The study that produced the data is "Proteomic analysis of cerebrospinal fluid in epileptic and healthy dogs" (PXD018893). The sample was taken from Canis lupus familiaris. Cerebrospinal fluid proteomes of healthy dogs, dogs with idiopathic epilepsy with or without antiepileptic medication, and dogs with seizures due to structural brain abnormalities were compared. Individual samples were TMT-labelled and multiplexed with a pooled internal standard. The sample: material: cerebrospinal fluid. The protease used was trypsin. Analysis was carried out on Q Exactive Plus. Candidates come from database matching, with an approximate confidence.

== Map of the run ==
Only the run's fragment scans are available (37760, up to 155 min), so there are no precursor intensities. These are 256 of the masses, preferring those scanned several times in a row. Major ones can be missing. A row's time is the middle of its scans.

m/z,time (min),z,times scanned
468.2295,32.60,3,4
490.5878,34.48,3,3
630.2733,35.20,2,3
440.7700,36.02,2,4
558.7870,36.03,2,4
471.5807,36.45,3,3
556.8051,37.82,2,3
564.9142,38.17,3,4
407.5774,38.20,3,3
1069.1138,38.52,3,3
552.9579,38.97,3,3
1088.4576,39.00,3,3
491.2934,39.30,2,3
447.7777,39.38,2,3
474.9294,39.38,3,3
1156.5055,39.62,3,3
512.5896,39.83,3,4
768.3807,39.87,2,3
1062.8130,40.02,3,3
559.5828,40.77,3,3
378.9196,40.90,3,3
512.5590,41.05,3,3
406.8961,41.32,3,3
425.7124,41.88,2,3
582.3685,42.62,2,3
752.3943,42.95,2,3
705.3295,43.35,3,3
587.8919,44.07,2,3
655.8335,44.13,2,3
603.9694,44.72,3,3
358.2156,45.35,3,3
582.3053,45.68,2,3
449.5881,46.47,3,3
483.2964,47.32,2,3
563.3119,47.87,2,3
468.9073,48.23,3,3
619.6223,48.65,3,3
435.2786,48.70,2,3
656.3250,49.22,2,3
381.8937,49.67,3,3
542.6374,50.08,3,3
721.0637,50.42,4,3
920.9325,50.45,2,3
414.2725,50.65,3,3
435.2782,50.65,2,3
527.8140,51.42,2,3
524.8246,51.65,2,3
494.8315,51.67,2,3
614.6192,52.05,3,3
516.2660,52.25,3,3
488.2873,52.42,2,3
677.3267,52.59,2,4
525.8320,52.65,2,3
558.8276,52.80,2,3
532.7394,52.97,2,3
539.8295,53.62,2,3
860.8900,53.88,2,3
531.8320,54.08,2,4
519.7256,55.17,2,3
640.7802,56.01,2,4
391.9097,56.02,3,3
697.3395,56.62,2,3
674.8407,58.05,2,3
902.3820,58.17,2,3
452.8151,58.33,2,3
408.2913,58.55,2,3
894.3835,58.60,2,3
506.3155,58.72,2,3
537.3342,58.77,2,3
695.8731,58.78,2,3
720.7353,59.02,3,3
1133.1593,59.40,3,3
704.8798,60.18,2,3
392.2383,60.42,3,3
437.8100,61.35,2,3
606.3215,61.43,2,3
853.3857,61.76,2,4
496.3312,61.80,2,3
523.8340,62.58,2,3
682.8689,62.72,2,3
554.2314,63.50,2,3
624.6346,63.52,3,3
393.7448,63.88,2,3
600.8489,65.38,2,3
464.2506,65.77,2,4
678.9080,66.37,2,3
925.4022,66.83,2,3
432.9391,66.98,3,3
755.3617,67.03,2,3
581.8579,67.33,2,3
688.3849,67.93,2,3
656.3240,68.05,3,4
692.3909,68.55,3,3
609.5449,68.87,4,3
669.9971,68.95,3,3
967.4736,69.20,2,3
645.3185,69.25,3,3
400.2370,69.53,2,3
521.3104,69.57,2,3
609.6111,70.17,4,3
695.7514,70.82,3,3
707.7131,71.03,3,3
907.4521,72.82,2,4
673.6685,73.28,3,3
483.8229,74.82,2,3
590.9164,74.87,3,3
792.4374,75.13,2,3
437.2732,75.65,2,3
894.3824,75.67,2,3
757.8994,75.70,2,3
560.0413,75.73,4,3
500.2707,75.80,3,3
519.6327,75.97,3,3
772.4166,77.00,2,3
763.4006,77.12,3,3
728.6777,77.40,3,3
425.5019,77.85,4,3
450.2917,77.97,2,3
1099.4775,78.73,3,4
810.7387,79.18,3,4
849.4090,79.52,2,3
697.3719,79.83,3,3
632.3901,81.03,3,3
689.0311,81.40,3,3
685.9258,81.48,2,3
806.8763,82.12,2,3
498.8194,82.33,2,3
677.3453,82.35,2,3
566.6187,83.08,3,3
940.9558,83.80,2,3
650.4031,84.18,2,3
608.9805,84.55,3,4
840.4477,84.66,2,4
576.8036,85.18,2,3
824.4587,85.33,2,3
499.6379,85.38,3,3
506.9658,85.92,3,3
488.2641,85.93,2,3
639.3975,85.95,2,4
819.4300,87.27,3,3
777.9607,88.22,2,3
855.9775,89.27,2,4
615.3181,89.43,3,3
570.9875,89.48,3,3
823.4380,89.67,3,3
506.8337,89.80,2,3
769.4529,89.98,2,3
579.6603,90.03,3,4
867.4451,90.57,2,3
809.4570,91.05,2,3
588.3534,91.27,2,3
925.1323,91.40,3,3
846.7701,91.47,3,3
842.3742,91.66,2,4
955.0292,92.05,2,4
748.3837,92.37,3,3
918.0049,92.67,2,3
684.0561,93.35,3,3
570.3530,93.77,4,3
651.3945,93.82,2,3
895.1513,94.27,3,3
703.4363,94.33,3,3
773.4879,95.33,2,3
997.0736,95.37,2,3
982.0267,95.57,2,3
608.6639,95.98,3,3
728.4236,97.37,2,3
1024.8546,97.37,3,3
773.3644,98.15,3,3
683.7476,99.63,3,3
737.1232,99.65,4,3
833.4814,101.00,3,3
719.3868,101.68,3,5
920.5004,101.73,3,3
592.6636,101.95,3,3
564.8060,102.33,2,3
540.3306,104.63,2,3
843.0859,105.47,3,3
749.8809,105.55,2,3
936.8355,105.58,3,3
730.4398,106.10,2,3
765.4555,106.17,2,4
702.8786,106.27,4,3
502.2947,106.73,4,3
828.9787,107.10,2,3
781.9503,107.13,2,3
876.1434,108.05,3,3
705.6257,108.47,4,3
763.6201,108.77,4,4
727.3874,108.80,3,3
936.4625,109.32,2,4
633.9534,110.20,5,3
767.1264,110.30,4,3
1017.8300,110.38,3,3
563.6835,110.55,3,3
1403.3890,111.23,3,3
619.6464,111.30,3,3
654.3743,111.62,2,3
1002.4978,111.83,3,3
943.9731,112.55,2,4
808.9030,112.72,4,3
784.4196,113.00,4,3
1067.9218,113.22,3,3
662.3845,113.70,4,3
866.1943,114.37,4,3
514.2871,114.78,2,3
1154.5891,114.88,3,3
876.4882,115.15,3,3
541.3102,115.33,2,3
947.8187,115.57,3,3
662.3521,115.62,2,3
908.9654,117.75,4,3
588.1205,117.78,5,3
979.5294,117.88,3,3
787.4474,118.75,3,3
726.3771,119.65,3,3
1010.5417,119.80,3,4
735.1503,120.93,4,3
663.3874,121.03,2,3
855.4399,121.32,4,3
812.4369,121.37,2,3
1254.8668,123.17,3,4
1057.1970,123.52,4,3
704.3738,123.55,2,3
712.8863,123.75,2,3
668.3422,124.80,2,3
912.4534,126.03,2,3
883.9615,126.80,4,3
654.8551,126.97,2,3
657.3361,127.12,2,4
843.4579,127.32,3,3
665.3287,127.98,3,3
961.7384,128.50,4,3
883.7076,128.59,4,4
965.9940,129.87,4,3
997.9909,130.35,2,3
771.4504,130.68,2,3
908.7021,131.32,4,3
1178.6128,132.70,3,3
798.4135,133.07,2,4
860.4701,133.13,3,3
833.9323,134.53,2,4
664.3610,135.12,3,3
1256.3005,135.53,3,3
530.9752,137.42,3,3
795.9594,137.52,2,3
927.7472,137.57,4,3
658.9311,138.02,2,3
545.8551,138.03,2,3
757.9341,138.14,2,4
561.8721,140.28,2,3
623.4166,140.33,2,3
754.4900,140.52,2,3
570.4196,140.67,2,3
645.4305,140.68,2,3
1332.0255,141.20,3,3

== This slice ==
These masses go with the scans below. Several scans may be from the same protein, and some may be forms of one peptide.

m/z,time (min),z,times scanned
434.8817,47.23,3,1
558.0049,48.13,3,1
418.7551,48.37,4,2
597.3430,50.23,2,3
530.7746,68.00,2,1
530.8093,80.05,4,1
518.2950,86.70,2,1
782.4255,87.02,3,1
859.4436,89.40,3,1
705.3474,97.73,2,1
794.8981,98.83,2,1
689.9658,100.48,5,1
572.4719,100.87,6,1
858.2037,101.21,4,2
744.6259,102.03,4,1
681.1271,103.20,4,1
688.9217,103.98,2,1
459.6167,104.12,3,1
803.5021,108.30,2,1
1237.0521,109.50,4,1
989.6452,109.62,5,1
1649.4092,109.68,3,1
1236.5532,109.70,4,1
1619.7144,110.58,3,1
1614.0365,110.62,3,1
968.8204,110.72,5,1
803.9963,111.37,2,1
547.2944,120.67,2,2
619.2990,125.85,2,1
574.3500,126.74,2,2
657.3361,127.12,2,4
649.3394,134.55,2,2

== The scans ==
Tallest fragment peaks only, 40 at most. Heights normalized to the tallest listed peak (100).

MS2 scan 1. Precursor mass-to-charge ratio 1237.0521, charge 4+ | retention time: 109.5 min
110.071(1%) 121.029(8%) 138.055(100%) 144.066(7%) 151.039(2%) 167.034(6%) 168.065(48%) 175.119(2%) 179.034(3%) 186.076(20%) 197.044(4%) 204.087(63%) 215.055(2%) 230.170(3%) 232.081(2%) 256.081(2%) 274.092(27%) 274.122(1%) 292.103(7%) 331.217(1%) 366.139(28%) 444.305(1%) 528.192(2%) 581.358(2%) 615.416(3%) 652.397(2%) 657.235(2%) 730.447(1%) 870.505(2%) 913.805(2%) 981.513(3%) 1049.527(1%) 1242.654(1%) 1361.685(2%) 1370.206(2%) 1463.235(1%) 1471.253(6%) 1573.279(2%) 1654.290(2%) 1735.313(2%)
Best match: no peptide assigned

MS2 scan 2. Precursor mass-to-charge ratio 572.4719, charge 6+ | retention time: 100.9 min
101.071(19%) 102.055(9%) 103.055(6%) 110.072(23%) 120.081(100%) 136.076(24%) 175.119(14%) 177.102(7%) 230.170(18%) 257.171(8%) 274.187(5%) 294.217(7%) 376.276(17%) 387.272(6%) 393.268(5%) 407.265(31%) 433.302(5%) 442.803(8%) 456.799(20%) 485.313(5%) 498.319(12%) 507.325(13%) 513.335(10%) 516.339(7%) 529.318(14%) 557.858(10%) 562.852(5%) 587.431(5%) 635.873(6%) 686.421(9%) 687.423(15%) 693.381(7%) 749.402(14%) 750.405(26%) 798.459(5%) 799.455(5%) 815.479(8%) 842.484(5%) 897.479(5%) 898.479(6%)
Best match: [TMT6plex]-K[TMT6plex]PEVTQEQMTVFHEALAC[Carbamidomethyl]MDLHK[TMT6plex], 90%
Source protein: Lipocalin/cytosolic fatty-acid binding domain-containing protein (A0A8C0NNL4)
Peaks accounted for: y1 +K[TMT6plex] 376.276, y2 +H 513.335, y2++ 257.171, b1 +[TMT6plex]-K[TMT6plex] 587.431, b1++ 294.217, b3++ +PE 407.265, b4++ +V 456.799, b5++ +T 507.325, b7++ +QE 635.873, b5-H2O++ 498.319, Q immonium 101.071, E immonium 102.055, H immonium 110.072, F immonium 120.081, intact tag 230.170

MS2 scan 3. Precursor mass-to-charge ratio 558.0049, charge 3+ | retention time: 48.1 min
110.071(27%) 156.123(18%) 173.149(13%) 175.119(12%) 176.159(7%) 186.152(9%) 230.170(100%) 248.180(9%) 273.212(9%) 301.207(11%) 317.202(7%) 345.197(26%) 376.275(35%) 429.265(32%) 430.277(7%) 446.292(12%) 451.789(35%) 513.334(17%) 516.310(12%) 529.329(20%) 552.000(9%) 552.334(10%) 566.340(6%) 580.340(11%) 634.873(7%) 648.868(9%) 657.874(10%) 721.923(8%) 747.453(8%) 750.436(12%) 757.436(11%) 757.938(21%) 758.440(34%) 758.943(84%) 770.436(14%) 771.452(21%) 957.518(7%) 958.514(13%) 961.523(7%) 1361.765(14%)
Best match: [TMT6plex]-SLK[TMT6plex]DEQHK[TMT6plex], 99%
Source protein: Lipocalin/cytosolic fatty-acid binding domain-containing protein (A0A8C0NNL4)
Peaks accounted for: y1 +K[TMT6plex] 376.275, y2 +H 513.334, y4 +EQ 770.436, b1 +[TMT6plex]-S 317.202, b4++ +LK[TMT6plex]D 451.789, b5++ +E 516.310, b6++ +Q 580.340, b7++ +H 648.868, prec-H2O+++ 552.000, prec-NH3+++ 552.334, H immonium 110.071, intact tag 230.170

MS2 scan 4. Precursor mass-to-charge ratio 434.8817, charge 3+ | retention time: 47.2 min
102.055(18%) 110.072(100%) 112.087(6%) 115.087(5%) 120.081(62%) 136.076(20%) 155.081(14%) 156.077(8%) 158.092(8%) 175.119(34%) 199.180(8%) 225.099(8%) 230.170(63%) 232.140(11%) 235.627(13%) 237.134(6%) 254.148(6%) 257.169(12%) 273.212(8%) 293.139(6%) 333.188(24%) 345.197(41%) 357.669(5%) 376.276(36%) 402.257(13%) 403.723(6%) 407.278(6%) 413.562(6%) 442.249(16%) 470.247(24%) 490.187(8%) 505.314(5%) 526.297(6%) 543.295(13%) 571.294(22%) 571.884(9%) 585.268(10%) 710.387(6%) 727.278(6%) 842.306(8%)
Best match: [TMT6plex]-DPEFN[Deamidated]HSAR, 99%
Source protein: Lipocalin/cytosolic fatty-acid binding domain-containing protein (A0A8C0NNL4)
Peaks accounted for: y1 +R 175.119, y3 +SA 333.188, y4 +H 470.247, y4++ 235.627, y5 +N[Deamidated] 585.268, y5++ 293.139, b1 +[TMT6plex]-D 345.197, b2 +P 442.249, b3 +E 571.294, y1-NH3 158.092, y6-H2O++ 357.669, a3 543.295, int(HS) 225.099, E immonium 102.055, H immonium 110.072, R-NH3 immonium 112.087, F immonium 120.081, intact tag 230.170

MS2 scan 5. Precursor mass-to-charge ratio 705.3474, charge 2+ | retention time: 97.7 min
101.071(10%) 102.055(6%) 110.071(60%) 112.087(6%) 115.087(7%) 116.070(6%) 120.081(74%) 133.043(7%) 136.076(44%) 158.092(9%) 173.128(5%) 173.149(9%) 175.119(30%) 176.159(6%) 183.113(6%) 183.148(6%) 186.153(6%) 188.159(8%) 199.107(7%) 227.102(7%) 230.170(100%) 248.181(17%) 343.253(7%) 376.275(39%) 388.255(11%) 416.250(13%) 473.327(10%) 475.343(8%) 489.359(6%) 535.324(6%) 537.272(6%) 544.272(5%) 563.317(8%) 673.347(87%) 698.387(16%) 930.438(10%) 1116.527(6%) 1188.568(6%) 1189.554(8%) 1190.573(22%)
Best match: [TMT6plex]-WFYM[Oxidation]GSAFR, 99%
Source protein: Lipocalin/cytosolic fatty-acid binding domain-containing protein (A0A8C0NNL4)
Peaks accounted for: y1 +R 175.119, y5 537.272, b1 +[TMT6plex]-W 416.250, b2 +F 563.317, b5 +YM[Oxidation]G 930.438, y1-NH3 158.092, a1 388.255, a2 535.324, a3 698.387, prec-CH4SO++ 673.347, R-NH3 immonium 112.087, F immonium 120.081, Y immonium 136.076, intact tag 230.170

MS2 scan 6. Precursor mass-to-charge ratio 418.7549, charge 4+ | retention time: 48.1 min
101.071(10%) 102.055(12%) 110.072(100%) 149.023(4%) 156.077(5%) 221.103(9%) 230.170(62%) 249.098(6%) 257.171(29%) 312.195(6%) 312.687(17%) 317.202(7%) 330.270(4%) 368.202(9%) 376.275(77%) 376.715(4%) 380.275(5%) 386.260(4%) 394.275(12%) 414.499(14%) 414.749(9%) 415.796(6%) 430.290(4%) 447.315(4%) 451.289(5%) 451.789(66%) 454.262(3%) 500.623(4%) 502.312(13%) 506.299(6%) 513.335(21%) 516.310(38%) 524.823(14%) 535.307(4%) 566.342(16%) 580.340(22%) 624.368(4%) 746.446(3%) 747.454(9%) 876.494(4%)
The same neutral mass as scan 3, at another charge and at about the same time. The peaks in common include that scan's b1, b4++, b5++, b6++, y1 and y2.
Best match: [TMT6plex]-SLK[TMT6plex]DEQHK[TMT6plex], 99%
Source protein: Lipocalin/cytosolic fatty-acid binding domain-containing protein (A0A8C0NNL4)
Peaks accounted for: y1 +K[TMT6plex] 376.275, y2 +H 513.335, y2++ 257.171, b1 +[TMT6plex]-S 317.202, b2 +L 430.290, b3++ +K[TMT6plex] 394.275, b4++ +D 451.789, b5++ +E 516.310, b6++ +Q 580.340, y3-NH3 624.368, y3-NH3++ 312.687, y4-H2O++ 376.715, prec-NH3++++ 414.499, Q immonium 101.071, E immonium 102.055, H immonium 110.072, intact tag 230.170, prec-NH3++++ isotope 414.749

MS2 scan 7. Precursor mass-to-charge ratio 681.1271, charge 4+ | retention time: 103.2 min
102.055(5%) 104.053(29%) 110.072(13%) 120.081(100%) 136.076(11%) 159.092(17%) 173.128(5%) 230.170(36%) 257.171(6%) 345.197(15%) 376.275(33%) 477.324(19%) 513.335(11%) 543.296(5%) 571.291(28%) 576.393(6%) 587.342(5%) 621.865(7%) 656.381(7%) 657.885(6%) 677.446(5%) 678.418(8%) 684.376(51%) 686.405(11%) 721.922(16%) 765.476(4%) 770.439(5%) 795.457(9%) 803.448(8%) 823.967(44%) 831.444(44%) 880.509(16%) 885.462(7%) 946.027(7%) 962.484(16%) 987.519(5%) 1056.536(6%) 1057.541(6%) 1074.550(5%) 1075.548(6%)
Against scan 3, this peptide measures about 1049.49 Da heavier. Shared peaks include scan 3's y1, y2 and y4.
Best match: [TMT6plex]-DPELFMLGFSLK[TMT6plex]DEQHK[TMT6plex], 99%
Source protein: Lipocalin/cytosolic fatty-acid binding domain-containing protein (A0A8C0NNL4)
Peaks accounted for: y1 +K[TMT6plex] 376.275, y2 +H 513.335, y2++ 257.171, y4 +EQ 770.439, y5 +D 885.462, y6++ +K[TMT6plex] 621.865, y8++ +SL 721.922, y9++ +F 795.457, y10++ +G 823.967, y11++ +L 880.509, y11+++ 587.342, y12++ +M 946.027, b1 +[TMT6plex]-D 345.197, b3 +PE 571.291, b4 +L 684.376, b5 +F 831.444, b6 +M 962.484, a3 543.296, a4 656.381, a5 803.448, E immonium 102.055, M immonium 104.053, H immonium 110.072, F immonium 120.081, intact tag 230.170

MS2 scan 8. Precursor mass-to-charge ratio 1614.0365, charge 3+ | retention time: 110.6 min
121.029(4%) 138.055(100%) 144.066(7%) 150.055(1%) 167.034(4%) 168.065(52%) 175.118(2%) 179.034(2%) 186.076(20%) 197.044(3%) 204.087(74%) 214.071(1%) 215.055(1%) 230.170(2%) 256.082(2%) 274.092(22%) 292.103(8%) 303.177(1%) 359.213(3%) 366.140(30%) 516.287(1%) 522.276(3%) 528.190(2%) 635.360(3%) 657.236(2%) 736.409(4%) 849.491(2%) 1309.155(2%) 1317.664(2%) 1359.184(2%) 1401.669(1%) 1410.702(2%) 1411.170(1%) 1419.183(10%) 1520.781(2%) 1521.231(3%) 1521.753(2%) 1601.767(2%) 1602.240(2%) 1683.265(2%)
Best match: unidentified

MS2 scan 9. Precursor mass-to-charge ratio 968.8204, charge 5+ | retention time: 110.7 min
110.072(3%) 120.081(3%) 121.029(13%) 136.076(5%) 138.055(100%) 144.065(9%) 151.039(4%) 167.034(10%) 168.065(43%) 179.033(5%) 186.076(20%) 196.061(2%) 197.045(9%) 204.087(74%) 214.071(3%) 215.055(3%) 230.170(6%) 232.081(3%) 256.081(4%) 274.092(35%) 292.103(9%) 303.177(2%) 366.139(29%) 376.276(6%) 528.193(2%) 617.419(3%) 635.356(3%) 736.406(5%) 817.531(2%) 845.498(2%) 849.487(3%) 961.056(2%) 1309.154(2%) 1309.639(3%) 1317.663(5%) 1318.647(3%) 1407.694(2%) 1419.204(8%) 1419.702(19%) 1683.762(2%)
Best match: not identified

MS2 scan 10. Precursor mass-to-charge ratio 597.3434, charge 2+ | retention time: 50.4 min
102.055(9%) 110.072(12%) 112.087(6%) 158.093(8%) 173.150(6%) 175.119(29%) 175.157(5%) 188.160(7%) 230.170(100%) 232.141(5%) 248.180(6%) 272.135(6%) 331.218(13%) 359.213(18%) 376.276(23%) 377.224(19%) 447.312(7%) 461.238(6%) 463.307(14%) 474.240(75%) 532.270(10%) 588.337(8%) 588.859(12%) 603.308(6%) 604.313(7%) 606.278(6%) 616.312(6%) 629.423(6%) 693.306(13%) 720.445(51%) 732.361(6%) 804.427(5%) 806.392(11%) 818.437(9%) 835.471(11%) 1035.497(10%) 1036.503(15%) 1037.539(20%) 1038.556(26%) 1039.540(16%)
Best match: [TMT6plex]-EN[Deamidated]GTVSK[TMT6plex], 95%
Source protein: Lipocalin/cytosolic fatty-acid binding domain-containing protein (A0A8C0NNL4)
Peaks accounted for: y1 +K[TMT6plex] 376.276, y2 +S 463.307, y5 +GTV 720.445, y6 +N[Deamidated] 835.471, b1 +[TMT6plex]-E 359.213, b2 +N[Deamidated] 474.240, a1 331.218, prec-H2O++ 588.337, E immonium 102.055, intact tag 230.170

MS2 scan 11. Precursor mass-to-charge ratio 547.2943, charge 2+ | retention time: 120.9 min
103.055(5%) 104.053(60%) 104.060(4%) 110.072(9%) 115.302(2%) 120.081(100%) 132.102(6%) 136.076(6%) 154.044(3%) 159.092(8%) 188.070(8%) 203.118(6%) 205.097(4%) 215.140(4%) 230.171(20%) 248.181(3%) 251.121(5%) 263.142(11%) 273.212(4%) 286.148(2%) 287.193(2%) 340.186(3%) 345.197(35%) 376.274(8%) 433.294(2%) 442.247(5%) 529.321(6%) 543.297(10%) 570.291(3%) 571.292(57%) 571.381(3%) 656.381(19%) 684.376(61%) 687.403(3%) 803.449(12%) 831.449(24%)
Compared with scan 7, this peptide measures about 1627.91 Da lighter. Recurring here: that scan's b1, b3, b4 and b5.
Best match: [TMT6plex]-DPELFML, 98%
Source protein: Lipocalin/cytosolic fatty-acid binding domain-containing protein (A0A8C0NNL4)
Peaks accounted for: y1 +L 132.102, y2 +M 263.142, b1 +[TMT6plex]-D 345.197, b2 +P 442.247, b3 +E 571.292, b4 +L 684.376, b5 +F 831.449, a3 543.297, a4 656.381, a5 803.449, int(PEL) 340.186, M immonium 104.053, F immonium 120.081, intact tag 230.171

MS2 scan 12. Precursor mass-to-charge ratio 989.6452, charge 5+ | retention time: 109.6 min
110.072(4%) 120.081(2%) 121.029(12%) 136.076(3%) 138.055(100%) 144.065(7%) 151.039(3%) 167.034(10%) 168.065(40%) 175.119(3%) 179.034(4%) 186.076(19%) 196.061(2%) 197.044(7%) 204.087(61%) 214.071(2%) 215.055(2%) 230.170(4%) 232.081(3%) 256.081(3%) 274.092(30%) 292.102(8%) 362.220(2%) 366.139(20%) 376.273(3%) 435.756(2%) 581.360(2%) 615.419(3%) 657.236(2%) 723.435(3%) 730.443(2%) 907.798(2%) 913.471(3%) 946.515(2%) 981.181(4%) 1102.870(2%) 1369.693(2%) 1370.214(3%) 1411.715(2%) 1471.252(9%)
Best match: [TMT6plex]-TIHAAFFYFDVN[Glycan:HexNAc4Hex5NeuAc2]HTDDTILLR at M+1, 90%
Source protein: Lipocalin/cytosolic fatty-acid binding domain-containing protein (A0A8C0NNL4)
Peaks accounted for: y1 +R 175.119, y5 615.419, y6 +D 730.443, y8 +TD 946.515, y12 1411.715, b3 +[TMT6plex]-TIH 581.360, b5 +AA 723.435, b5++ 362.220, b6++ +F 435.756, ox HexNAc fragment 138.055, ox HexNAc fragment 144.065, ox HexNAc-2H2O 168.065, ox HexNAc-H2O 186.076, ox HexNAc 204.087, ox NeuAc-H2O 274.092, ox NeuAc 292.102, ox HexHexNAc 366.139, ox HexHexNAcNeuAc 657.236, Y0+++ 913.471, Y3+++ 1102.870, Y0++ 1369.693, Y1++ 1471.252, H immonium 110.072, F immonium 120.081, Y immonium 136.076, intact tag 230.170

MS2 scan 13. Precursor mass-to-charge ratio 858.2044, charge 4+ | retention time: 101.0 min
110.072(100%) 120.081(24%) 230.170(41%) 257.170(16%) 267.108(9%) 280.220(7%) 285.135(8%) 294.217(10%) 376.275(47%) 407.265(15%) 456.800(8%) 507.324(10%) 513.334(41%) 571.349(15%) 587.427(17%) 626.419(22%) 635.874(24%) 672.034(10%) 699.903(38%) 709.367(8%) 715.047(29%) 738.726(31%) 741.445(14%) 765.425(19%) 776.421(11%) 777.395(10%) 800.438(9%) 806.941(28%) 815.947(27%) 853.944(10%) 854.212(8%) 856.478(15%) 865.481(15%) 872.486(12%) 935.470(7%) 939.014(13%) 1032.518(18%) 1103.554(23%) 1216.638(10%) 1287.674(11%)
The same neutral mass as scan 2, in a different charge state and at about the same time. Shared peaks include that scan's b1++, b3++, b4++, b5++, b7++, y1, y2 and y2++.
Best match: [TMT6plex]-K[TMT6plex]PEVTQEQMTVFHEALAC[Carbamidomethyl]MDLHK[TMT6plex], 99%
Source protein: Lipocalin/cytosolic fatty-acid binding domain-containing protein (A0A8C0NNL4)
Peaks accounted for: y1 +K[TMT6plex] 376.275, y2 +H 513.334, y2++ 257.170, y3 +L 626.419, y4 +D 741.445, y5 +M 872.486, y6 +C[Carbamidomethyl] 1032.518, y7 +A 1103.554, y8 +L 1216.638, y9 +A 1287.674, y11++ +HE 777.395, b1 +[TMT6plex]-K[TMT6plex] 587.427, b1++ 294.217, b3++ +PE 407.265, b4++ +V 456.800, b5++ +T 507.324, b6++ +Q 571.349, b7++ +E 635.874, b8++ +Q 699.903, b9++ +M 765.425, b10++ +T 815.947, b11++ +V 865.481, b12++ +F 939.014, b13+++ +H 672.034, b14+++ +E 715.047, b15+++ +A 738.726, b16+++ +L 776.421, b20+++ 935.470, b10-H2O++ 806.941, b11-H2O++ 856.478, prec-NH3++++ 853.944, int(HE) 267.108, int(FH) 285.135, H immonium 110.072, F immonium 120.081, intact tag 230.170

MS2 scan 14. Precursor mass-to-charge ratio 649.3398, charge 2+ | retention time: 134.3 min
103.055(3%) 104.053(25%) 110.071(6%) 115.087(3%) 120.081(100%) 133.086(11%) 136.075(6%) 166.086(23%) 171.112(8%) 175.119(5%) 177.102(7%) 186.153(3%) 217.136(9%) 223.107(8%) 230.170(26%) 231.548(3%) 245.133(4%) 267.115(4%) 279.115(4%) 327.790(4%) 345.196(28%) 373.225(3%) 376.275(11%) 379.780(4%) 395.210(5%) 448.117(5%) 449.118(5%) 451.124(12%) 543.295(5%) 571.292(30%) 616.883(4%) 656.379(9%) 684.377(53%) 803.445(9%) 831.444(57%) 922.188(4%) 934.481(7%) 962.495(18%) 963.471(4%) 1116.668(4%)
Relative to scan 11, the neutral mass is about 204.09 Da heavier. Shared peaks include that scan's b1, b3, b4 and b5.
Best match: [TMT6plex]-DPELFMLGF, 99%
Source protein: Lipocalin/cytosolic fatty-acid binding domain-containing protein (A0A8C0NNL4)
Peaks accounted for: y1 +F 166.086, y2 +G 223.107, b1 +[TMT6plex]-D 345.196, b3 +PE 571.292, b4 +L 684.377, b5 +F 831.444, a3 543.295, a4 656.379, a5 803.445, int(LG) 171.112, int(ML-CO) 217.136, int(ML) 245.133, int(FM) 279.115, M immonium 104.053, F immonium 120.081, intact tag 230.170

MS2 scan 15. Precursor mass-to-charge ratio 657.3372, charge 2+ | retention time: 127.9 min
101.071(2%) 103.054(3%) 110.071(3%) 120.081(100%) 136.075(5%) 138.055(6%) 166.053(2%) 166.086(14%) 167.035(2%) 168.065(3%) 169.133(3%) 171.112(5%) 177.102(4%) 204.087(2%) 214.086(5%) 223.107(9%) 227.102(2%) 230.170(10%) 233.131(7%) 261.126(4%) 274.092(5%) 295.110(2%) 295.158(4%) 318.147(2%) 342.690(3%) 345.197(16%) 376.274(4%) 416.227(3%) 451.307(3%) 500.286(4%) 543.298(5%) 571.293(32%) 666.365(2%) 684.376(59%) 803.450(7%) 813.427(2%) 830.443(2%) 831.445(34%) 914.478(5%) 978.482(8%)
Against scan 14, this peptide measures about 15.99 Da heavier. Shared peaks include scan 14's b1, b3, b4, b5, y1 and y2.
Best match: [TMT6plex]-DPELFM[Oxidation]LGF, 99%
Source protein: Lipocalin/cytosolic fatty-acid binding domain-containing protein (A0A8C0NNL4)
Peaks accounted for: y1 +F 166.086, y2 +G 223.107, b1 +[TMT6plex]-D 345.197, b3 +PE 571.293, b4 +L 684.376, b5 +F 831.445, b6 +M[Oxidation] 978.482, b4-H2O 666.365, b5-H2O 813.427, b6-CH4SO 914.478, a3 543.298, a5 803.450, int(LG) 171.112, int(PE) 227.102, int(M[Oxidation]L-CO) 233.131, int(M[Oxidation]L) 261.126, int(FM[Oxidation]) 295.110, int(M[Oxidation]LG) 318.147, F immonium 120.081, intact tag 230.170

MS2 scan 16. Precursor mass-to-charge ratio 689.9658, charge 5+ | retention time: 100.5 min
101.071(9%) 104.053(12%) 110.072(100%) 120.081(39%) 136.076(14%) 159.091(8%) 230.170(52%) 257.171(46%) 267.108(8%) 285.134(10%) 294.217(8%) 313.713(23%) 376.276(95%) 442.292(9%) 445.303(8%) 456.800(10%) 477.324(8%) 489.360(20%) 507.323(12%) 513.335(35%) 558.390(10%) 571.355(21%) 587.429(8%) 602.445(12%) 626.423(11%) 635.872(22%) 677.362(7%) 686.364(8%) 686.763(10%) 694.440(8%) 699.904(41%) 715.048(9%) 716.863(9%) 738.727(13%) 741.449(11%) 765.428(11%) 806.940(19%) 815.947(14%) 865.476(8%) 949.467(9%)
Against scan 13, this peptide measures about 16.00 Da heavier. Recurring here: that scan's b11++, b14+++, b15+++, y1, y2, y2++, y3 and y4.
Best match: [TMT6plex]-K[TMT6plex]PEVTQEQMTVFHEALAC[Carbamidomethyl]M[Oxidation]DLHK[TMT6plex], 98%
Source protein: Lipocalin/cytosolic fatty-acid binding domain-containing protein (A0A8C0NNL4)
Peaks accounted for: y1 +K[TMT6plex] 376.276, y2 +H 513.335, y2++ 257.171, y3 +L 626.423, y3++ 313.713, y4 +D 741.449, y10++ 716.863, b1 +[TMT6plex]-K[TMT6plex] 587.429, b1++ 294.217, b4++ +PEV 456.800, b5++ +T 507.323, b6++ +Q 571.355, b7++ +E 635.872, b8++ +Q 699.904, b9++ +M 765.428, b10++ +T 815.947, b11++ +V 865.476, b14+++ +FHE 715.048, b15+++ +A 738.727, b10-H2O++ 806.940, prec-H2O^5 686.364, int(HE) 267.108, int(FH) 285.134, Q immonium 101.071, M immonium 104.053, H immonium 110.072, F immonium 120.081, intact tag 230.170

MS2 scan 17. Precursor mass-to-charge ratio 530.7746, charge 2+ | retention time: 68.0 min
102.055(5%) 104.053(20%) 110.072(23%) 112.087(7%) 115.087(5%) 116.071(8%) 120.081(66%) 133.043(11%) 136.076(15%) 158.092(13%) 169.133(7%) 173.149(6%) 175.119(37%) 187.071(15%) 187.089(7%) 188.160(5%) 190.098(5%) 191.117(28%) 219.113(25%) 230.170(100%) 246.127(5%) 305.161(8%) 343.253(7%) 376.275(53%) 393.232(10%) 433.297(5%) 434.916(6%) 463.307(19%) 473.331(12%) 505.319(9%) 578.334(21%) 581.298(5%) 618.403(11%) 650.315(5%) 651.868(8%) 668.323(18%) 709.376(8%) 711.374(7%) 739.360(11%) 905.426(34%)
Best match: [TMT6plex]-YMGSAFR, 98%
Source protein: Lipocalin/cytosolic fatty-acid binding domain-containing protein (A0A8C0NNL4)
Peaks accounted for: y1 +R 175.119, b1 +[TMT6plex]-Y 393.232, b3 +MG 581.298, b4 +S 668.323, b5 +A 739.360, y1-NH3 158.092, y2-NH3 305.161, b4-H2O 650.315, M immonium 104.053, R-NH3 immonium 112.087, F immonium 120.081, Y immonium 136.076, intact tag 230.170

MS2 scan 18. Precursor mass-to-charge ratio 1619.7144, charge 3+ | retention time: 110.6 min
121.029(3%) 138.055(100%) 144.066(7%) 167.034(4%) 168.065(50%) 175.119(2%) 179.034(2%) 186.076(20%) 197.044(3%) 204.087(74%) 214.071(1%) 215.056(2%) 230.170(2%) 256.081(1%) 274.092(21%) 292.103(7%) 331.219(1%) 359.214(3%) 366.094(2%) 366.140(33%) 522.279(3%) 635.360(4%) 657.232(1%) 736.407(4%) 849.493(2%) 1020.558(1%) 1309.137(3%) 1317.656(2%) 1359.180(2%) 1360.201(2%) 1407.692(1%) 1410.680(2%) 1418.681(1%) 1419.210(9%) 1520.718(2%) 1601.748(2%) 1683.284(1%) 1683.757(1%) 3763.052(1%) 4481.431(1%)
Best match: [TMT6plex]-EYLTIGNQC[Carbamidomethyl]VYNSSFLNVQR, glycosylated (about 2223 Da of glycan, composition uncertain), 90%
Source protein: Lipocalin/cytosolic fatty-acid binding domain-containing protein (A0A8C0NNL4)
Peaks accounted for: y1 +R 175.119, b1 +[TMT6plex]-E 359.214, b2 +Y 522.279, b3 +L 635.360, b4 +T 736.407, b5 +I 849.493, b7 +GN 1020.558, a1 331.219, ox HexNAc fragment 138.055, ox HexNAc fragment 144.066, ox HexNAc-2H2O 168.065, ox HexNAc-H2O 186.076, ox HexNAc 204.087, ox HexHexNAc 366.140, Y0++ 1317.656, Y1++ 1419.210, intact tag 230.170

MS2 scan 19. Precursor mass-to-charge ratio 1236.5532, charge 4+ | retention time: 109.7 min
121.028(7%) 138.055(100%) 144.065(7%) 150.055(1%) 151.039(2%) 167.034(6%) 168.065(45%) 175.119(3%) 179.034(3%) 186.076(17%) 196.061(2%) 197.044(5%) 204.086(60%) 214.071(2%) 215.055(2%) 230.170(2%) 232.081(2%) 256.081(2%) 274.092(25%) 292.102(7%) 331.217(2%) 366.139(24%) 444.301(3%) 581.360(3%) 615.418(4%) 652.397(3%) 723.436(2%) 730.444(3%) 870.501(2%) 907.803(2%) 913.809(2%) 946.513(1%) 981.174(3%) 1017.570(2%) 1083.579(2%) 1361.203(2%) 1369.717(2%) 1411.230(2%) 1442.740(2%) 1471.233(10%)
Best match: [TMT6plex]-TIHAAFFYFDVN[Glycan:HexNAc4Hex5NeuAc2]HTDDTILLR, 90%
Source protein: Lipocalin/cytosolic fatty-acid binding domain-containing protein (A0A8C0NNL4)
Peaks accounted for: y1 +R 175.119, y5 615.418, y6 +D 730.444, y8 +TD 946.513, y9 +H 1083.579, b1 +[TMT6plex]-T 331.217, b2 +I 444.301, b3 +H 581.360, b4 +A 652.397, b5 +A 723.436, b6 +F 870.501, b7 +F 1017.570, b10 +YFD 1442.740, ox HexNAc fragment 138.055, ox HexNAc fragment 144.065, ox HexNAc-2H2O 168.065, ox HexNAc-H2O 186.076, ox HexNAc 204.086, ox NeuAc-H2O 274.092, ox NeuAc 292.102, ox HexHexNAc 366.139, Y1+++ 981.174, Y0++ 1369.717, intact tag 230.170

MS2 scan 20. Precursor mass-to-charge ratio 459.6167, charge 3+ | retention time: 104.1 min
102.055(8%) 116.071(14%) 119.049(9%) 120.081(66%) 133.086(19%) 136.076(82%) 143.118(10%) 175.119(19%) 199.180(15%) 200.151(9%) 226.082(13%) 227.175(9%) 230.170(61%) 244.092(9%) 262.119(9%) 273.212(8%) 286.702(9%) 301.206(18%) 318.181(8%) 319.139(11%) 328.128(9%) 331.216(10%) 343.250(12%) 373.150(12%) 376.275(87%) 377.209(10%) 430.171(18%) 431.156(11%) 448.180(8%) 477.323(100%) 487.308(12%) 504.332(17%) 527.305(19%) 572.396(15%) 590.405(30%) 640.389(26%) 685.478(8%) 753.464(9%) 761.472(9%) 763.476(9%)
Best match: ENFGILLLTK[TMT6plex], 99%
Source protein: Lipocalin/cytosolic fatty-acid binding domain-containing protein (A0A8C0NNL4)
Peaks accounted for: y1 +K[TMT6plex] 376.275, y2 +T 477.323, y3 +L 590.405, b2 +EN 244.092, b4 +FG 448.180, y3-H2O 572.396, y3-H2O++ 286.702, y4-H2O 685.478, b2-H2O 226.082, b3-H2O 373.150, b4-H2O 430.171, b4-NH3 431.156, a1 102.055, int(IL-CO) 199.180, int(IL) 227.175, int(NF) 262.119, int(FGI) 318.181, int(NFG) 319.139, F immonium 120.081, intact tag 230.170

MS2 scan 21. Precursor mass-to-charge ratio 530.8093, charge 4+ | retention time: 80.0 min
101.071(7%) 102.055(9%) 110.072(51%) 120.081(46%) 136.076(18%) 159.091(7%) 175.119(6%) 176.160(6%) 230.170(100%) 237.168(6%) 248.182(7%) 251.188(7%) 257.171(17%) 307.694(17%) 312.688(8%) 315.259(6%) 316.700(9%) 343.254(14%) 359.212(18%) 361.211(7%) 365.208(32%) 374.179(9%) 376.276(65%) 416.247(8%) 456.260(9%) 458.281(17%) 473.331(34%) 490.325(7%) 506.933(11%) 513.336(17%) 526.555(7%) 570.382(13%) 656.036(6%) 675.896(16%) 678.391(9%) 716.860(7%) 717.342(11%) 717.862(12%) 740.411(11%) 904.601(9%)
Against scan 3, this peptide measures about 448.22 Da heavier. Recurring here: scan 3's y1 and y2. Shifted by that mass, divided by the ion's charge: that scan's b4++ to 675.896 (b8++ here), b5++ to 740.411 (b9++ here).
Best match: [TMT6plex]-MLGFSLK[TMT6plex]DEQHK[TMT6plex], 99%
Source protein: Lipocalin/cytosolic fatty-acid binding domain-containing protein (A0A8C0NNL4)
Peaks accounted for: y1 +K[TMT6plex] 376.276, y2 +H 513.336, y2++ 257.171, b1 +[TMT6plex]-M 361.211, b4 +LGF 678.391, b8++ 675.896, b9++ +E 740.411, y3-NH3++ 312.688, prec-NH3++++ 526.555, Q immonium 101.071, E immonium 102.055, H immonium 110.072, F immonium 120.081, intact tag 230.170

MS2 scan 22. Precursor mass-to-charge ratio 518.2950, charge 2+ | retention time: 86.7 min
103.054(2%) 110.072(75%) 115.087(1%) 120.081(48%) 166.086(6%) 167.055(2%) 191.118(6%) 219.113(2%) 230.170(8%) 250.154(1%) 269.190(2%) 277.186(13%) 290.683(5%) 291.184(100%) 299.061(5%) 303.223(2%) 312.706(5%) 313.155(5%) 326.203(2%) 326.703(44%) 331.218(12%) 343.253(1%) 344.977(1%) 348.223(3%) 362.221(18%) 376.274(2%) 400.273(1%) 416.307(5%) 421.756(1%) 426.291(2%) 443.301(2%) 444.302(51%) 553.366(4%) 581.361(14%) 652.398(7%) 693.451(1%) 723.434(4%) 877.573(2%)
Best match: [TMT6plex]-TIHAAFF, 99%
Source protein: Lipocalin/cytosolic fatty-acid binding domain-containing protein (A0A8C0NNL4)
Peaks accounted for: y1 +F 166.086, y2 +F 313.155, b1 +[TMT6plex]-T 331.218, b2 +I 444.302, b3 +H 581.361, b4 +A 652.398, b4++ 326.703, b5 +A 723.434, b5++ 362.221, b2-H2O 426.291, a1 303.223, a2 416.307, a3 553.366, int(AF-CO) 191.118, int(AF) 219.113, H immonium 110.072, F immonium 120.081, intact tag 230.170

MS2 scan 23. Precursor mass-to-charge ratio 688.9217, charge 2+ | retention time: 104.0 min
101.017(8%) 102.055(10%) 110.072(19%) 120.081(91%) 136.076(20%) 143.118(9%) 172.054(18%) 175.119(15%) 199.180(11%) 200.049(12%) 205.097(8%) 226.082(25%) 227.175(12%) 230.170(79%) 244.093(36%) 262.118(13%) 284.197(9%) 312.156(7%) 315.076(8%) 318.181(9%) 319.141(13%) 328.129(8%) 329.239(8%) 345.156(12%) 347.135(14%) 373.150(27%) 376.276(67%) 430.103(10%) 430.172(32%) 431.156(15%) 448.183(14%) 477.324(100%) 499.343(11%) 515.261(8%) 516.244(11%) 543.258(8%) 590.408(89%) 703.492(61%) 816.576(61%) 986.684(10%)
Same neutral mass as scan 20, in a different charge state and at about the same time. Recurring here: that scan's b2, b4, y1, y2 and y3.
Best match: ENFGILLLTK[TMT6plex], 99%
Source protein: Lipocalin/cytosolic fatty-acid binding domain-containing protein (A0A8C0NNL4)
Peaks accounted for: y1 +K[TMT6plex] 376.276, y2 +T 477.324, y3 +L 590.408, y4 +L 703.492, y5 +L 816.576, y7 +GI 986.684, b2 +EN 244.093, b4 +FG 448.183, b2-H2O 226.082, b3-H2O 373.150, b4-H2O 430.172, b4-NH3 431.156, b5-H2O 543.258, a1 102.055, int(IL-CO) 199.180, int(FG) 205.097, int(IL) 227.175, int(NF) 262.118, int(GIL) 284.197, int(FGI) 318.181, int(NFG) 319.141, F immonium 120.081, intact tag 230.170

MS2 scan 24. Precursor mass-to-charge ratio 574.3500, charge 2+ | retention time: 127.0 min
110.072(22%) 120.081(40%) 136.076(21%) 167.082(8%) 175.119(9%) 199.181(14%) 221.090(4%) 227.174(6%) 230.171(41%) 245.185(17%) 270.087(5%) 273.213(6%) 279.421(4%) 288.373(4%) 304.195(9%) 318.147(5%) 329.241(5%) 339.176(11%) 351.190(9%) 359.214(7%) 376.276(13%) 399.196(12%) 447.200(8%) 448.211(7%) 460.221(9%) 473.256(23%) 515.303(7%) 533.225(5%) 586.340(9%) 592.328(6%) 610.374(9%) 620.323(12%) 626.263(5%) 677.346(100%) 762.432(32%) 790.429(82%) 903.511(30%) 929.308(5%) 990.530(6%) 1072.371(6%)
Best match: [TMT6plex]-ENFGILLL, 99%
Source protein: Lipocalin/cytosolic fatty-acid binding domain-containing protein (A0A8C0NNL4)
Peaks accounted for: y2 +LL 245.185, b1 +[TMT6plex]-E 359.214, b2 +N 473.256, b3 +F 620.323, b4 +G 677.346, b5 +I 790.429, b6 +L 903.511, y2-H2O 227.174, a3 592.328, a5 762.432, F immonium 120.081, intact tag 230.171

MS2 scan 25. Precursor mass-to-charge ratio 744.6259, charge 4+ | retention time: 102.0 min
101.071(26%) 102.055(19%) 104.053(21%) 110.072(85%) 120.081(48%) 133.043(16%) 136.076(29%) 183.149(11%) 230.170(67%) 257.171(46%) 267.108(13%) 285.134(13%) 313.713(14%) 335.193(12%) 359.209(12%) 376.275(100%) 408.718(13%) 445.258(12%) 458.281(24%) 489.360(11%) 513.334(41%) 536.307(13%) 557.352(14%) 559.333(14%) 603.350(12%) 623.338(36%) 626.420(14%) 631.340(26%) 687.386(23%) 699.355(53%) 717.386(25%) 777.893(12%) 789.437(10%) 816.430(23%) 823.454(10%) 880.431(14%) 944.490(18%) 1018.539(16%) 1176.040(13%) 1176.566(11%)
Compared with scan 2, the neutral mass is about 454.31 Da lighter. Shared peaks include scan 2's y1, y2 and y2++.
Best match: [TMT6plex]-EVTQEQMTVFHEALAC[Carbamidomethyl]MDLHK[TMT6plex], 99%
Source protein: Lipocalin/cytosolic fatty-acid binding domain-containing protein (A0A8C0NNL4)
Peaks accounted for: y1 +K[TMT6plex] 376.275, y2 +H 513.334, y2++ 257.171, y3 +L 626.420, y3++ 313.713, b1 +[TMT6plex]-E 359.209, b2 +V 458.281, b3 +T 559.333, b4 +Q 687.386, b5 +E 816.430, b6 +Q 944.490, b8 +MT 1176.566, b13++ 880.431, int(HE) 267.108, int(FH) 285.134, Q immonium 101.071, E immonium 102.055, M immonium 104.053, H immonium 110.072, F immonium 120.081, C(cam) immonium 133.043, intact tag 230.170

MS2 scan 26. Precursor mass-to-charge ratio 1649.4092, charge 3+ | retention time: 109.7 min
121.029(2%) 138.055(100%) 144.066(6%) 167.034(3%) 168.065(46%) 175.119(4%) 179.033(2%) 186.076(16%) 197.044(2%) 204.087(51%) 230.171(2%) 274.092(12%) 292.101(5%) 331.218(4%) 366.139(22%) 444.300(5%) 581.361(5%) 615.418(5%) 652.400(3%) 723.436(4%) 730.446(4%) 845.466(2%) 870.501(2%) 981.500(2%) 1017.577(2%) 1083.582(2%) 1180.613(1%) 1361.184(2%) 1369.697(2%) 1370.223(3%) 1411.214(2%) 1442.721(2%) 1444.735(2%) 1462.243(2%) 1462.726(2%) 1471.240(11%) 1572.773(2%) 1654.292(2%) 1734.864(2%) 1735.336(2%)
Best match: [TMT6plex]-TIHAAFFYFDVNHTDDTILLR, glycosylated (about 2206 Da of glycan, composition uncertain), taking the precursor as the M+2 isotope peak, 90%
Source protein: Lipocalin/cytosolic fatty-acid binding domain-containing protein (A0A8C0NNL4)
Peaks accounted for: y1 +R 175.119, y5 615.418, y6 +D 730.446, y7 +D 845.466, y9 +HT 1083.582, b1 +[TMT6plex]-T 331.218, b2 +I 444.300, b3 +H 581.361, b4 +A 652.400, b5 +A 723.436, b6 +F 870.501, b7 +F 1017.577, b8 +Y 1180.613, b10 +FD 1442.721, ox HexNAc fragment 138.055, ox HexNAc fragment 144.066, ox HexNAc-2H2O 168.065, ox HexNAc-H2O 186.076, ox HexNAc 204.087, ox NeuAc-H2O 274.092, ox NeuAc 292.101, ox HexHexNAc 366.139, Y0++ 1369.697, Y1++ 1471.240, Y2++ 1572.773, Y4++ 1734.864, intact tag 230.171

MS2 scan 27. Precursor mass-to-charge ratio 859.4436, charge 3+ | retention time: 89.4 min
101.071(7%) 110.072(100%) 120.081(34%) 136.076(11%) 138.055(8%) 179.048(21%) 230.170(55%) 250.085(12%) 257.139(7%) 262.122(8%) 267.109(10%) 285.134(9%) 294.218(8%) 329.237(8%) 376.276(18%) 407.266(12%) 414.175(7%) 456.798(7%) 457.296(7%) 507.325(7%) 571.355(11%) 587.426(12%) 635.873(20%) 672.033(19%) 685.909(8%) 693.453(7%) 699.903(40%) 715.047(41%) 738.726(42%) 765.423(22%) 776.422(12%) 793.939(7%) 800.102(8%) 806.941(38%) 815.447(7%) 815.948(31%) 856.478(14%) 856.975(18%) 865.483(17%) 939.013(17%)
Against scan 2, this peptide measures about 853.48 Da lighter. Recurring here: that scan's b1, b1++, b3++, b4++, b5++ and b7++.
Best match: [TMT6plex]-K[TMT6plex]PEVTQEQMTVFHEALAC[Carbamidomethyl], 99%
Source protein: Lipocalin/cytosolic fatty-acid binding domain-containing protein (A0A8C0NNL4)
Peaks accounted for: y1 +C[Carbamidomethyl] 179.048, y2 +A 250.085, b1 +[TMT6plex]-K[TMT6plex] 587.426, b1++ 294.218, b3++ +PE 407.266, b4++ +V 456.798, b5++ +T 507.325, b6++ +Q 571.355, b7++ +E 635.873, b8++ +Q 699.903, b9++ +M 765.423, b10++ +T 815.948, b11++ +V 865.483, b12++ +F 939.013, b10-H2O++ 806.941, b11-H2O++ 856.478, b11-NH3++ 856.975, int(FH-CO) 257.139, int(HE) 267.109, int(FH) 285.134, int(FHE) 414.175, Q immonium 101.071, H immonium 110.072, F immonium 120.081, intact tag 230.170, b4++ isotope 457.296

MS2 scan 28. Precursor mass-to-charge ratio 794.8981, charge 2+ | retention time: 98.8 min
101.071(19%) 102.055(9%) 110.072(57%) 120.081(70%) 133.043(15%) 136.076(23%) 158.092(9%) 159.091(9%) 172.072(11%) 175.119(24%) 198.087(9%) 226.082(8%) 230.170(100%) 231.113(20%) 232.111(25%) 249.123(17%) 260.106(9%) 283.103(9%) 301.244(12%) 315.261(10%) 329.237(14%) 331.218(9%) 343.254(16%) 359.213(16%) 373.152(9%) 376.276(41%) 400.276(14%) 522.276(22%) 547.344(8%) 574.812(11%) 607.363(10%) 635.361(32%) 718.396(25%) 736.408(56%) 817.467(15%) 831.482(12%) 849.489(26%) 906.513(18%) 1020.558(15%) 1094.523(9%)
Best match: [TMT6plex]-EYLTIGNQC[Carbamidomethyl]VY, 99%
Source protein: Lipocalin/cytosolic fatty-acid binding domain-containing protein (A0A8C0NNL4)
Peaks accounted for: b1 +[TMT6plex]-E 359.213, b2 +Y 522.276, b3 +L 635.361, b4 +T 736.408, b5 +I 849.489, b6 +G 906.513, b7 +N 1020.558, b4-H2O 718.396, b5-H2O 831.482, a1 331.218, a3 607.363, Q immonium 101.071, E immonium 102.055, C(cam) immonium 133.043, Y immonium 136.076, intact tag 230.170

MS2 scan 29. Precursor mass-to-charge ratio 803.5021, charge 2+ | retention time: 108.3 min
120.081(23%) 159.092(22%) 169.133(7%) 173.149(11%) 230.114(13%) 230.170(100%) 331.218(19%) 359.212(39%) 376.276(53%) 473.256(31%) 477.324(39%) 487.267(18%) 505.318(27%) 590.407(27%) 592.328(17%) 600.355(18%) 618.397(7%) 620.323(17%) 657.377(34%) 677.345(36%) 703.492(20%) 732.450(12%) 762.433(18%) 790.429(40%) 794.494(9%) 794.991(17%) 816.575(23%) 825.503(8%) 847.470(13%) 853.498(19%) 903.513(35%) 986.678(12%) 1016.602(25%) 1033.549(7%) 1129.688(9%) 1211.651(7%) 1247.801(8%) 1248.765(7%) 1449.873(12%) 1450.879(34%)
Compared with scan 23, the neutral mass is about 229.16 Da heavier. Recurring here: that scan's y1, y2, y3, y4, y5 and y7. Moved by the same mass: that scan's b2 to 473.256, b4 to 677.345.
Best match: [TMT6plex]-ENFGILLLTK[TMT6plex], 99%
Source protein: Lipocalin/cytosolic fatty-acid binding domain-containing protein (A0A8C0NNL4)
Peaks accounted for: y1 +K[TMT6plex] 376.276, y2 +T 477.324, y3 +L 590.407, y4 +L 703.492, y5 +L 816.575, y7 +GI 986.678, y9 +NF 1247.801, b1 +[TMT6plex]-E 359.212, b2 +N 473.256, b3 +F 620.323, b4 +G 677.345, b5 +I 790.429, b6 +L 903.513, b7 +L 1016.602, b8 +L 1129.688, a1 331.218, a3 592.328, a5 762.433, prec-H2O++ 794.494, prec-NH3++ 794.991, F immonium 120.081, intact tag 230.170

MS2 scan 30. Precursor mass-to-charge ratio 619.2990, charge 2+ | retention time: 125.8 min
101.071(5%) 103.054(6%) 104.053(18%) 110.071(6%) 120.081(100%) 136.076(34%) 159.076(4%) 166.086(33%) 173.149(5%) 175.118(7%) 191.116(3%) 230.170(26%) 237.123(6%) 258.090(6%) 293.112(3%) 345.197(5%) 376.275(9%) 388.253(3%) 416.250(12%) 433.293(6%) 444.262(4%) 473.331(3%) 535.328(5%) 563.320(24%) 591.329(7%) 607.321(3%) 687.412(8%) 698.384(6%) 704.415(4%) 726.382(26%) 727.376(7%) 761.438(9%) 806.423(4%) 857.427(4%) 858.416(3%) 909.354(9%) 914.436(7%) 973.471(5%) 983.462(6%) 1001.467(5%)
Best match: [TMT6plex]-WFYMGSAF, 99%
Source protein: Lipocalin/cytosolic fatty-acid binding domain-containing protein (A0A8C0NNL4)
Peaks accounted for: y1 +F 166.086, y2 +A 237.123, b1 +[TMT6plex]-W 416.250, b2 +F 563.320, b3 +Y 726.382, b4 +M 857.427, b5 +G 914.436, b6 +S 1001.467, b6-H2O 983.462, a1 388.253, a2 535.328, a3 698.384, int(SA) 159.076, M immonium 104.053, F immonium 120.081, Y immonium 136.076, intact tag 230.170

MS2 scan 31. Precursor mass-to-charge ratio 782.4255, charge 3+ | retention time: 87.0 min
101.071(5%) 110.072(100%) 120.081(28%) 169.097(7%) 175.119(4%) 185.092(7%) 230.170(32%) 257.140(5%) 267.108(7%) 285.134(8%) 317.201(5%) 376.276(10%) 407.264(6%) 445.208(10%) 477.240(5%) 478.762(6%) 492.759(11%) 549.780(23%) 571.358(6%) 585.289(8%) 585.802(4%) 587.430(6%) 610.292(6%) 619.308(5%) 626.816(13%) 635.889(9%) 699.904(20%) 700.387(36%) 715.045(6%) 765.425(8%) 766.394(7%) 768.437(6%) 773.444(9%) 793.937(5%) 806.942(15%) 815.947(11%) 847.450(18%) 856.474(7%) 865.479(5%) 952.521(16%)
Compared with scan 27, the neutral mass is about 231.05 Da lighter. The peaks in common include that scan's b1, b3++, b6++, b8++, b9++, b10++ and b11++.
Best match: [TMT6plex]-K[TMT6plex]PEVTQEQMTVFHEAL, 55%; or anything else, 45%
Source protein: Lipocalin/cytosolic fatty-acid binding domain-containing protein (A0A8C0NNL4), if the peptide is right
Peaks accounted for: b1 +[TMT6plex]-K[TMT6plex] 587.430, b3++ +PE 407.264, b6++ +VTQ 571.358, b8++ +EQ 699.904, b9++ +M 765.425, b10++ +T 815.947, b11++ +V 865.479, b10-H2O++ 806.942, b11-H2O++ 856.474, int(FH-CO) 257.140, int(HE) 267.108, int(FH) 285.134, Q immonium 101.071, H immonium 110.072, F immonium 120.081, intact tag 230.170

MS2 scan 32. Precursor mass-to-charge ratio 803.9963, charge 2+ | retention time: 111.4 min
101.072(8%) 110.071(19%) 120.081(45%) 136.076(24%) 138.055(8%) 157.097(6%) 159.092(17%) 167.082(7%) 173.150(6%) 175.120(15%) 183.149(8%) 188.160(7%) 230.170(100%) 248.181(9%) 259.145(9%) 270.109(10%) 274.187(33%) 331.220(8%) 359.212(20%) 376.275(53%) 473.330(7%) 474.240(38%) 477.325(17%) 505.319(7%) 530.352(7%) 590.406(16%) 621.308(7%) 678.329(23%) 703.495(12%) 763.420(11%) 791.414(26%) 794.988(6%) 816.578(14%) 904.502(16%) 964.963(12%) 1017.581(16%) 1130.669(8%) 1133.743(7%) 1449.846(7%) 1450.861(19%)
Relative to scan 29, this peptide measures about 0.99 Da heavier. Recurring here: scan 29's b1, y1, y2, y3, y4 and y5. Shifted by that mass: that scan's b2 to 474.240, b3 to 621.308, b4 to 678.329, b5 to 791.414, b6 to 904.502.
Best match: [TMT6plex]-EN[Deamidated]FGILLLTK[TMT6plex], 99%
Source protein: Lipocalin/cytosolic fatty-acid binding domain-containing protein (A0A8C0NNL4)
Peaks accounted for: y1 +K[TMT6plex] 376.275, y2 +T 477.325, y3 +L 590.406, y4 +L 703.495, y5 +L 816.578, y8 +FGI 1133.743, b1 +[TMT6plex]-E 359.212, b2 +N[Deamidated] 474.240, b3 +F 621.308, b4 +G 678.329, b5 +I 791.414, b6 +L 904.502, b7 +L 1017.581, b8 +L 1130.669, a1 331.220, a5 763.420, prec-H2O++ 794.988, F immonium 120.081, intact tag 230.170

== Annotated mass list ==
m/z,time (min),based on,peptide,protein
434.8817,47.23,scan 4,[TMT6plex]-DPEFN[Deamidated]HSAR,Lipocalin/cytosolic fatty-acid binding domain-containing protein (A0A8C0NNL4)
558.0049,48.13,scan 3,[TMT6plex]-SLK[TMT6plex]DEQHK[TMT6plex],Lipocalin/cytosolic fatty-acid binding domain-containing protein (A0A8C0NNL4)
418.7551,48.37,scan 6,[TMT6plex]-SLK[TMT6plex]DEQHK[TMT6plex],Lipocalin/cytosolic fatty-acid binding domain-containing protein (A0A8C0NNL4)
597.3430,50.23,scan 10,[TMT6plex]-EN[Deamidated]GTVSK[TMT6plex],Lipocalin/cytosolic fatty-acid binding domain-containing protein (A0A8C0NNL4)
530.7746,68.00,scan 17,[TMT6plex]-YMGSAFR,Lipocalin/cytosolic fatty-acid binding domain-containing protein (A0A8C0NNL4)
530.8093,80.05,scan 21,[TMT6plex]-MLGFSLK[TMT6plex]DEQHK[TMT6plex],Lipocalin/cytosolic fatty-acid binding domain-containing protein (A0A8C0NNL4)
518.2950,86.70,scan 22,[TMT6plex]-TIHAAFF,Lipocalin/cytosolic fatty-acid binding domain-containing protein (A0A8C0NNL4)
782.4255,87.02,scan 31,[TMT6plex]-K[TMT6plex]PEVTQEQMTVFHEAL (uncertain),"Lipocalin/cytosolic fatty-acid binding domain-containing protein (A0A8C0NNL4), if the peptide is right"
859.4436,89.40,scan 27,[TMT6plex]-K[TMT6plex]PEVTQEQMTVFHEALAC[Carbamidomethyl],Lipocalin/cytosolic fatty-acid binding domain-containing protein (A0A8C0NNL4)
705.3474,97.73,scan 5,[TMT6plex]-WFYM[Oxidation]GSAFR,Lipocalin/cytosolic fatty-acid binding domain-containing protein (A0A8C0NNL4)
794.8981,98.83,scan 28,[TMT6plex]-EYLTIGNQC[Carbamidomethyl]VY,Lipocalin/cytosolic fatty-acid binding domain-containing protein (A0A8C0NNL4)
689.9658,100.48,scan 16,[TMT6plex]-K[TMT6plex]PEVTQEQMTVFHEALAC[Carbamidomethyl]M[Oxidation]DLHK[TMT6plex],Lipocalin/cytosolic fatty-acid binding domain-containing protein (A0A8C0NNL4)
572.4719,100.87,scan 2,[TMT6plex]-K[TMT6plex]PEVTQEQMTVFHEALAC[Carbamidomethyl]MDLHK[TMT6plex],Lipocalin/cytosolic fatty-acid binding domain-containing protein (A0A8C0NNL4)
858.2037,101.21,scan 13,[TMT6plex]-K[TMT6plex]PEVTQEQMTVFHEALAC[Carbamidomethyl]MDLHK[TMT6plex],Lipocalin/cytosolic fatty-acid binding domain-containing protein (A0A8C0NNL4)
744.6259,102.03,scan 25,[TMT6plex]-EVTQEQMTVFHEALAC[Carbamidomethyl]MDLHK[TMT6plex],Lipocalin/cytosolic fatty-acid binding domain-containing protein (A0A8C0NNL4)
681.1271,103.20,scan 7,[TMT6plex]-DPELFMLGFSLK[TMT6plex]DEQHK[TMT6plex],Lipocalin/cytosolic fatty-acid binding domain-containing protein (A0A8C0NNL4)
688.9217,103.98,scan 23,ENFGILLLTK[TMT6plex],Lipocalin/cytosolic fatty-acid binding domain-containing protein (A0A8C0NNL4)
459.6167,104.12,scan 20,ENFGILLLTK[TMT6plex],Lipocalin/cytosolic fatty-acid binding domain-containing protein (A0A8C0NNL4)
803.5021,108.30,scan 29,[TMT6plex]-ENFGILLLTK[TMT6plex],Lipocalin/cytosolic fatty-acid binding domain-containing protein (A0A8C0NNL4)
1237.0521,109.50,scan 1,unknown,-
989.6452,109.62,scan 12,[TMT6plex]-TIHAAFFYFDVN[Glycan:HexNAc4Hex5NeuAc2]HTDDTILLR at M+1,Lipocalin/cytosolic fatty-acid binding domain-containing protein (A0A8C0NNL4)
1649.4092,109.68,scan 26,"[TMT6plex]-TIHAAFFYFDVNHTDDTILLR carrying about 2206 Da of N-glycan of unsettled composition, taking the precursor as the M+2 isotope peak",Lipocalin/cytosolic fatty-acid binding domain-containing protein (A0A8C0NNL4)
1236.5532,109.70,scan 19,[TMT6plex]-TIHAAFFYFDVN[Glycan:HexNAc4Hex5NeuAc2]HTDDTILLR,Lipocalin/cytosolic fatty-acid binding domain-containing protein (A0A8C0NNL4)
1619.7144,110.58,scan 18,"[TMT6plex]-EYLTIGNQC[Carbamidomethyl]VYNSSFLNVQR, glycosylated (about 2223 Da of glycan, composition uncertain)",Lipocalin/cytosolic fatty-acid binding domain-containing protein (A0A8C0NNL4)
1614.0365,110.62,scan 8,unknown,-
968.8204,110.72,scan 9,unknown,-
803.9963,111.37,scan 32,[TMT6plex]-EN[Deamidated]FGILLLTK[TMT6plex],Lipocalin/cytosolic fatty-acid binding domain-containing protein (A0A8C0NNL4)
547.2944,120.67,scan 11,[TMT6plex]-DPELFML,Lipocalin/cytosolic fatty-acid binding domain-containing protein (A0A8C0NNL4)
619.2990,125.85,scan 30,[TMT6plex]-WFYMGSAF,Lipocalin/cytosolic fatty-acid binding domain-containing protein (A0A8C0NNL4)
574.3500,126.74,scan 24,[TMT6plex]-ENFGILLL,Lipocalin/cytosolic fatty-acid binding domain-containing protein (A0A8C0NNL4)
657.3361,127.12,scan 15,[TMT6plex]-DPELFM[Oxidation]LGF,Lipocalin/cytosolic fatty-acid binding domain-containing protein (A0A8C0NNL4)
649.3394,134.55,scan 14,[TMT6plex]-DPELFMLGF,Lipocalin/cytosolic fatty-acid binding domain-containing protein (A0A8C0NNL4)

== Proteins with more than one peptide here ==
- Scans 2, 3, 4, 5, 6, 7, 10, 11, 12, 13, 14, 15, 16, 17, 18, 19, 20, 21, 22, 23, 24, 25, 26, 27, 28, 29, 30 and 32: 19 peptides of Lipocalin/cytosolic fatty-acid binding domain-containing protein (A0A8C0NNL4). These scans cover residues 157-222, 228-254 and 262-284 of its 319 residues. Scan 31 may belong here too.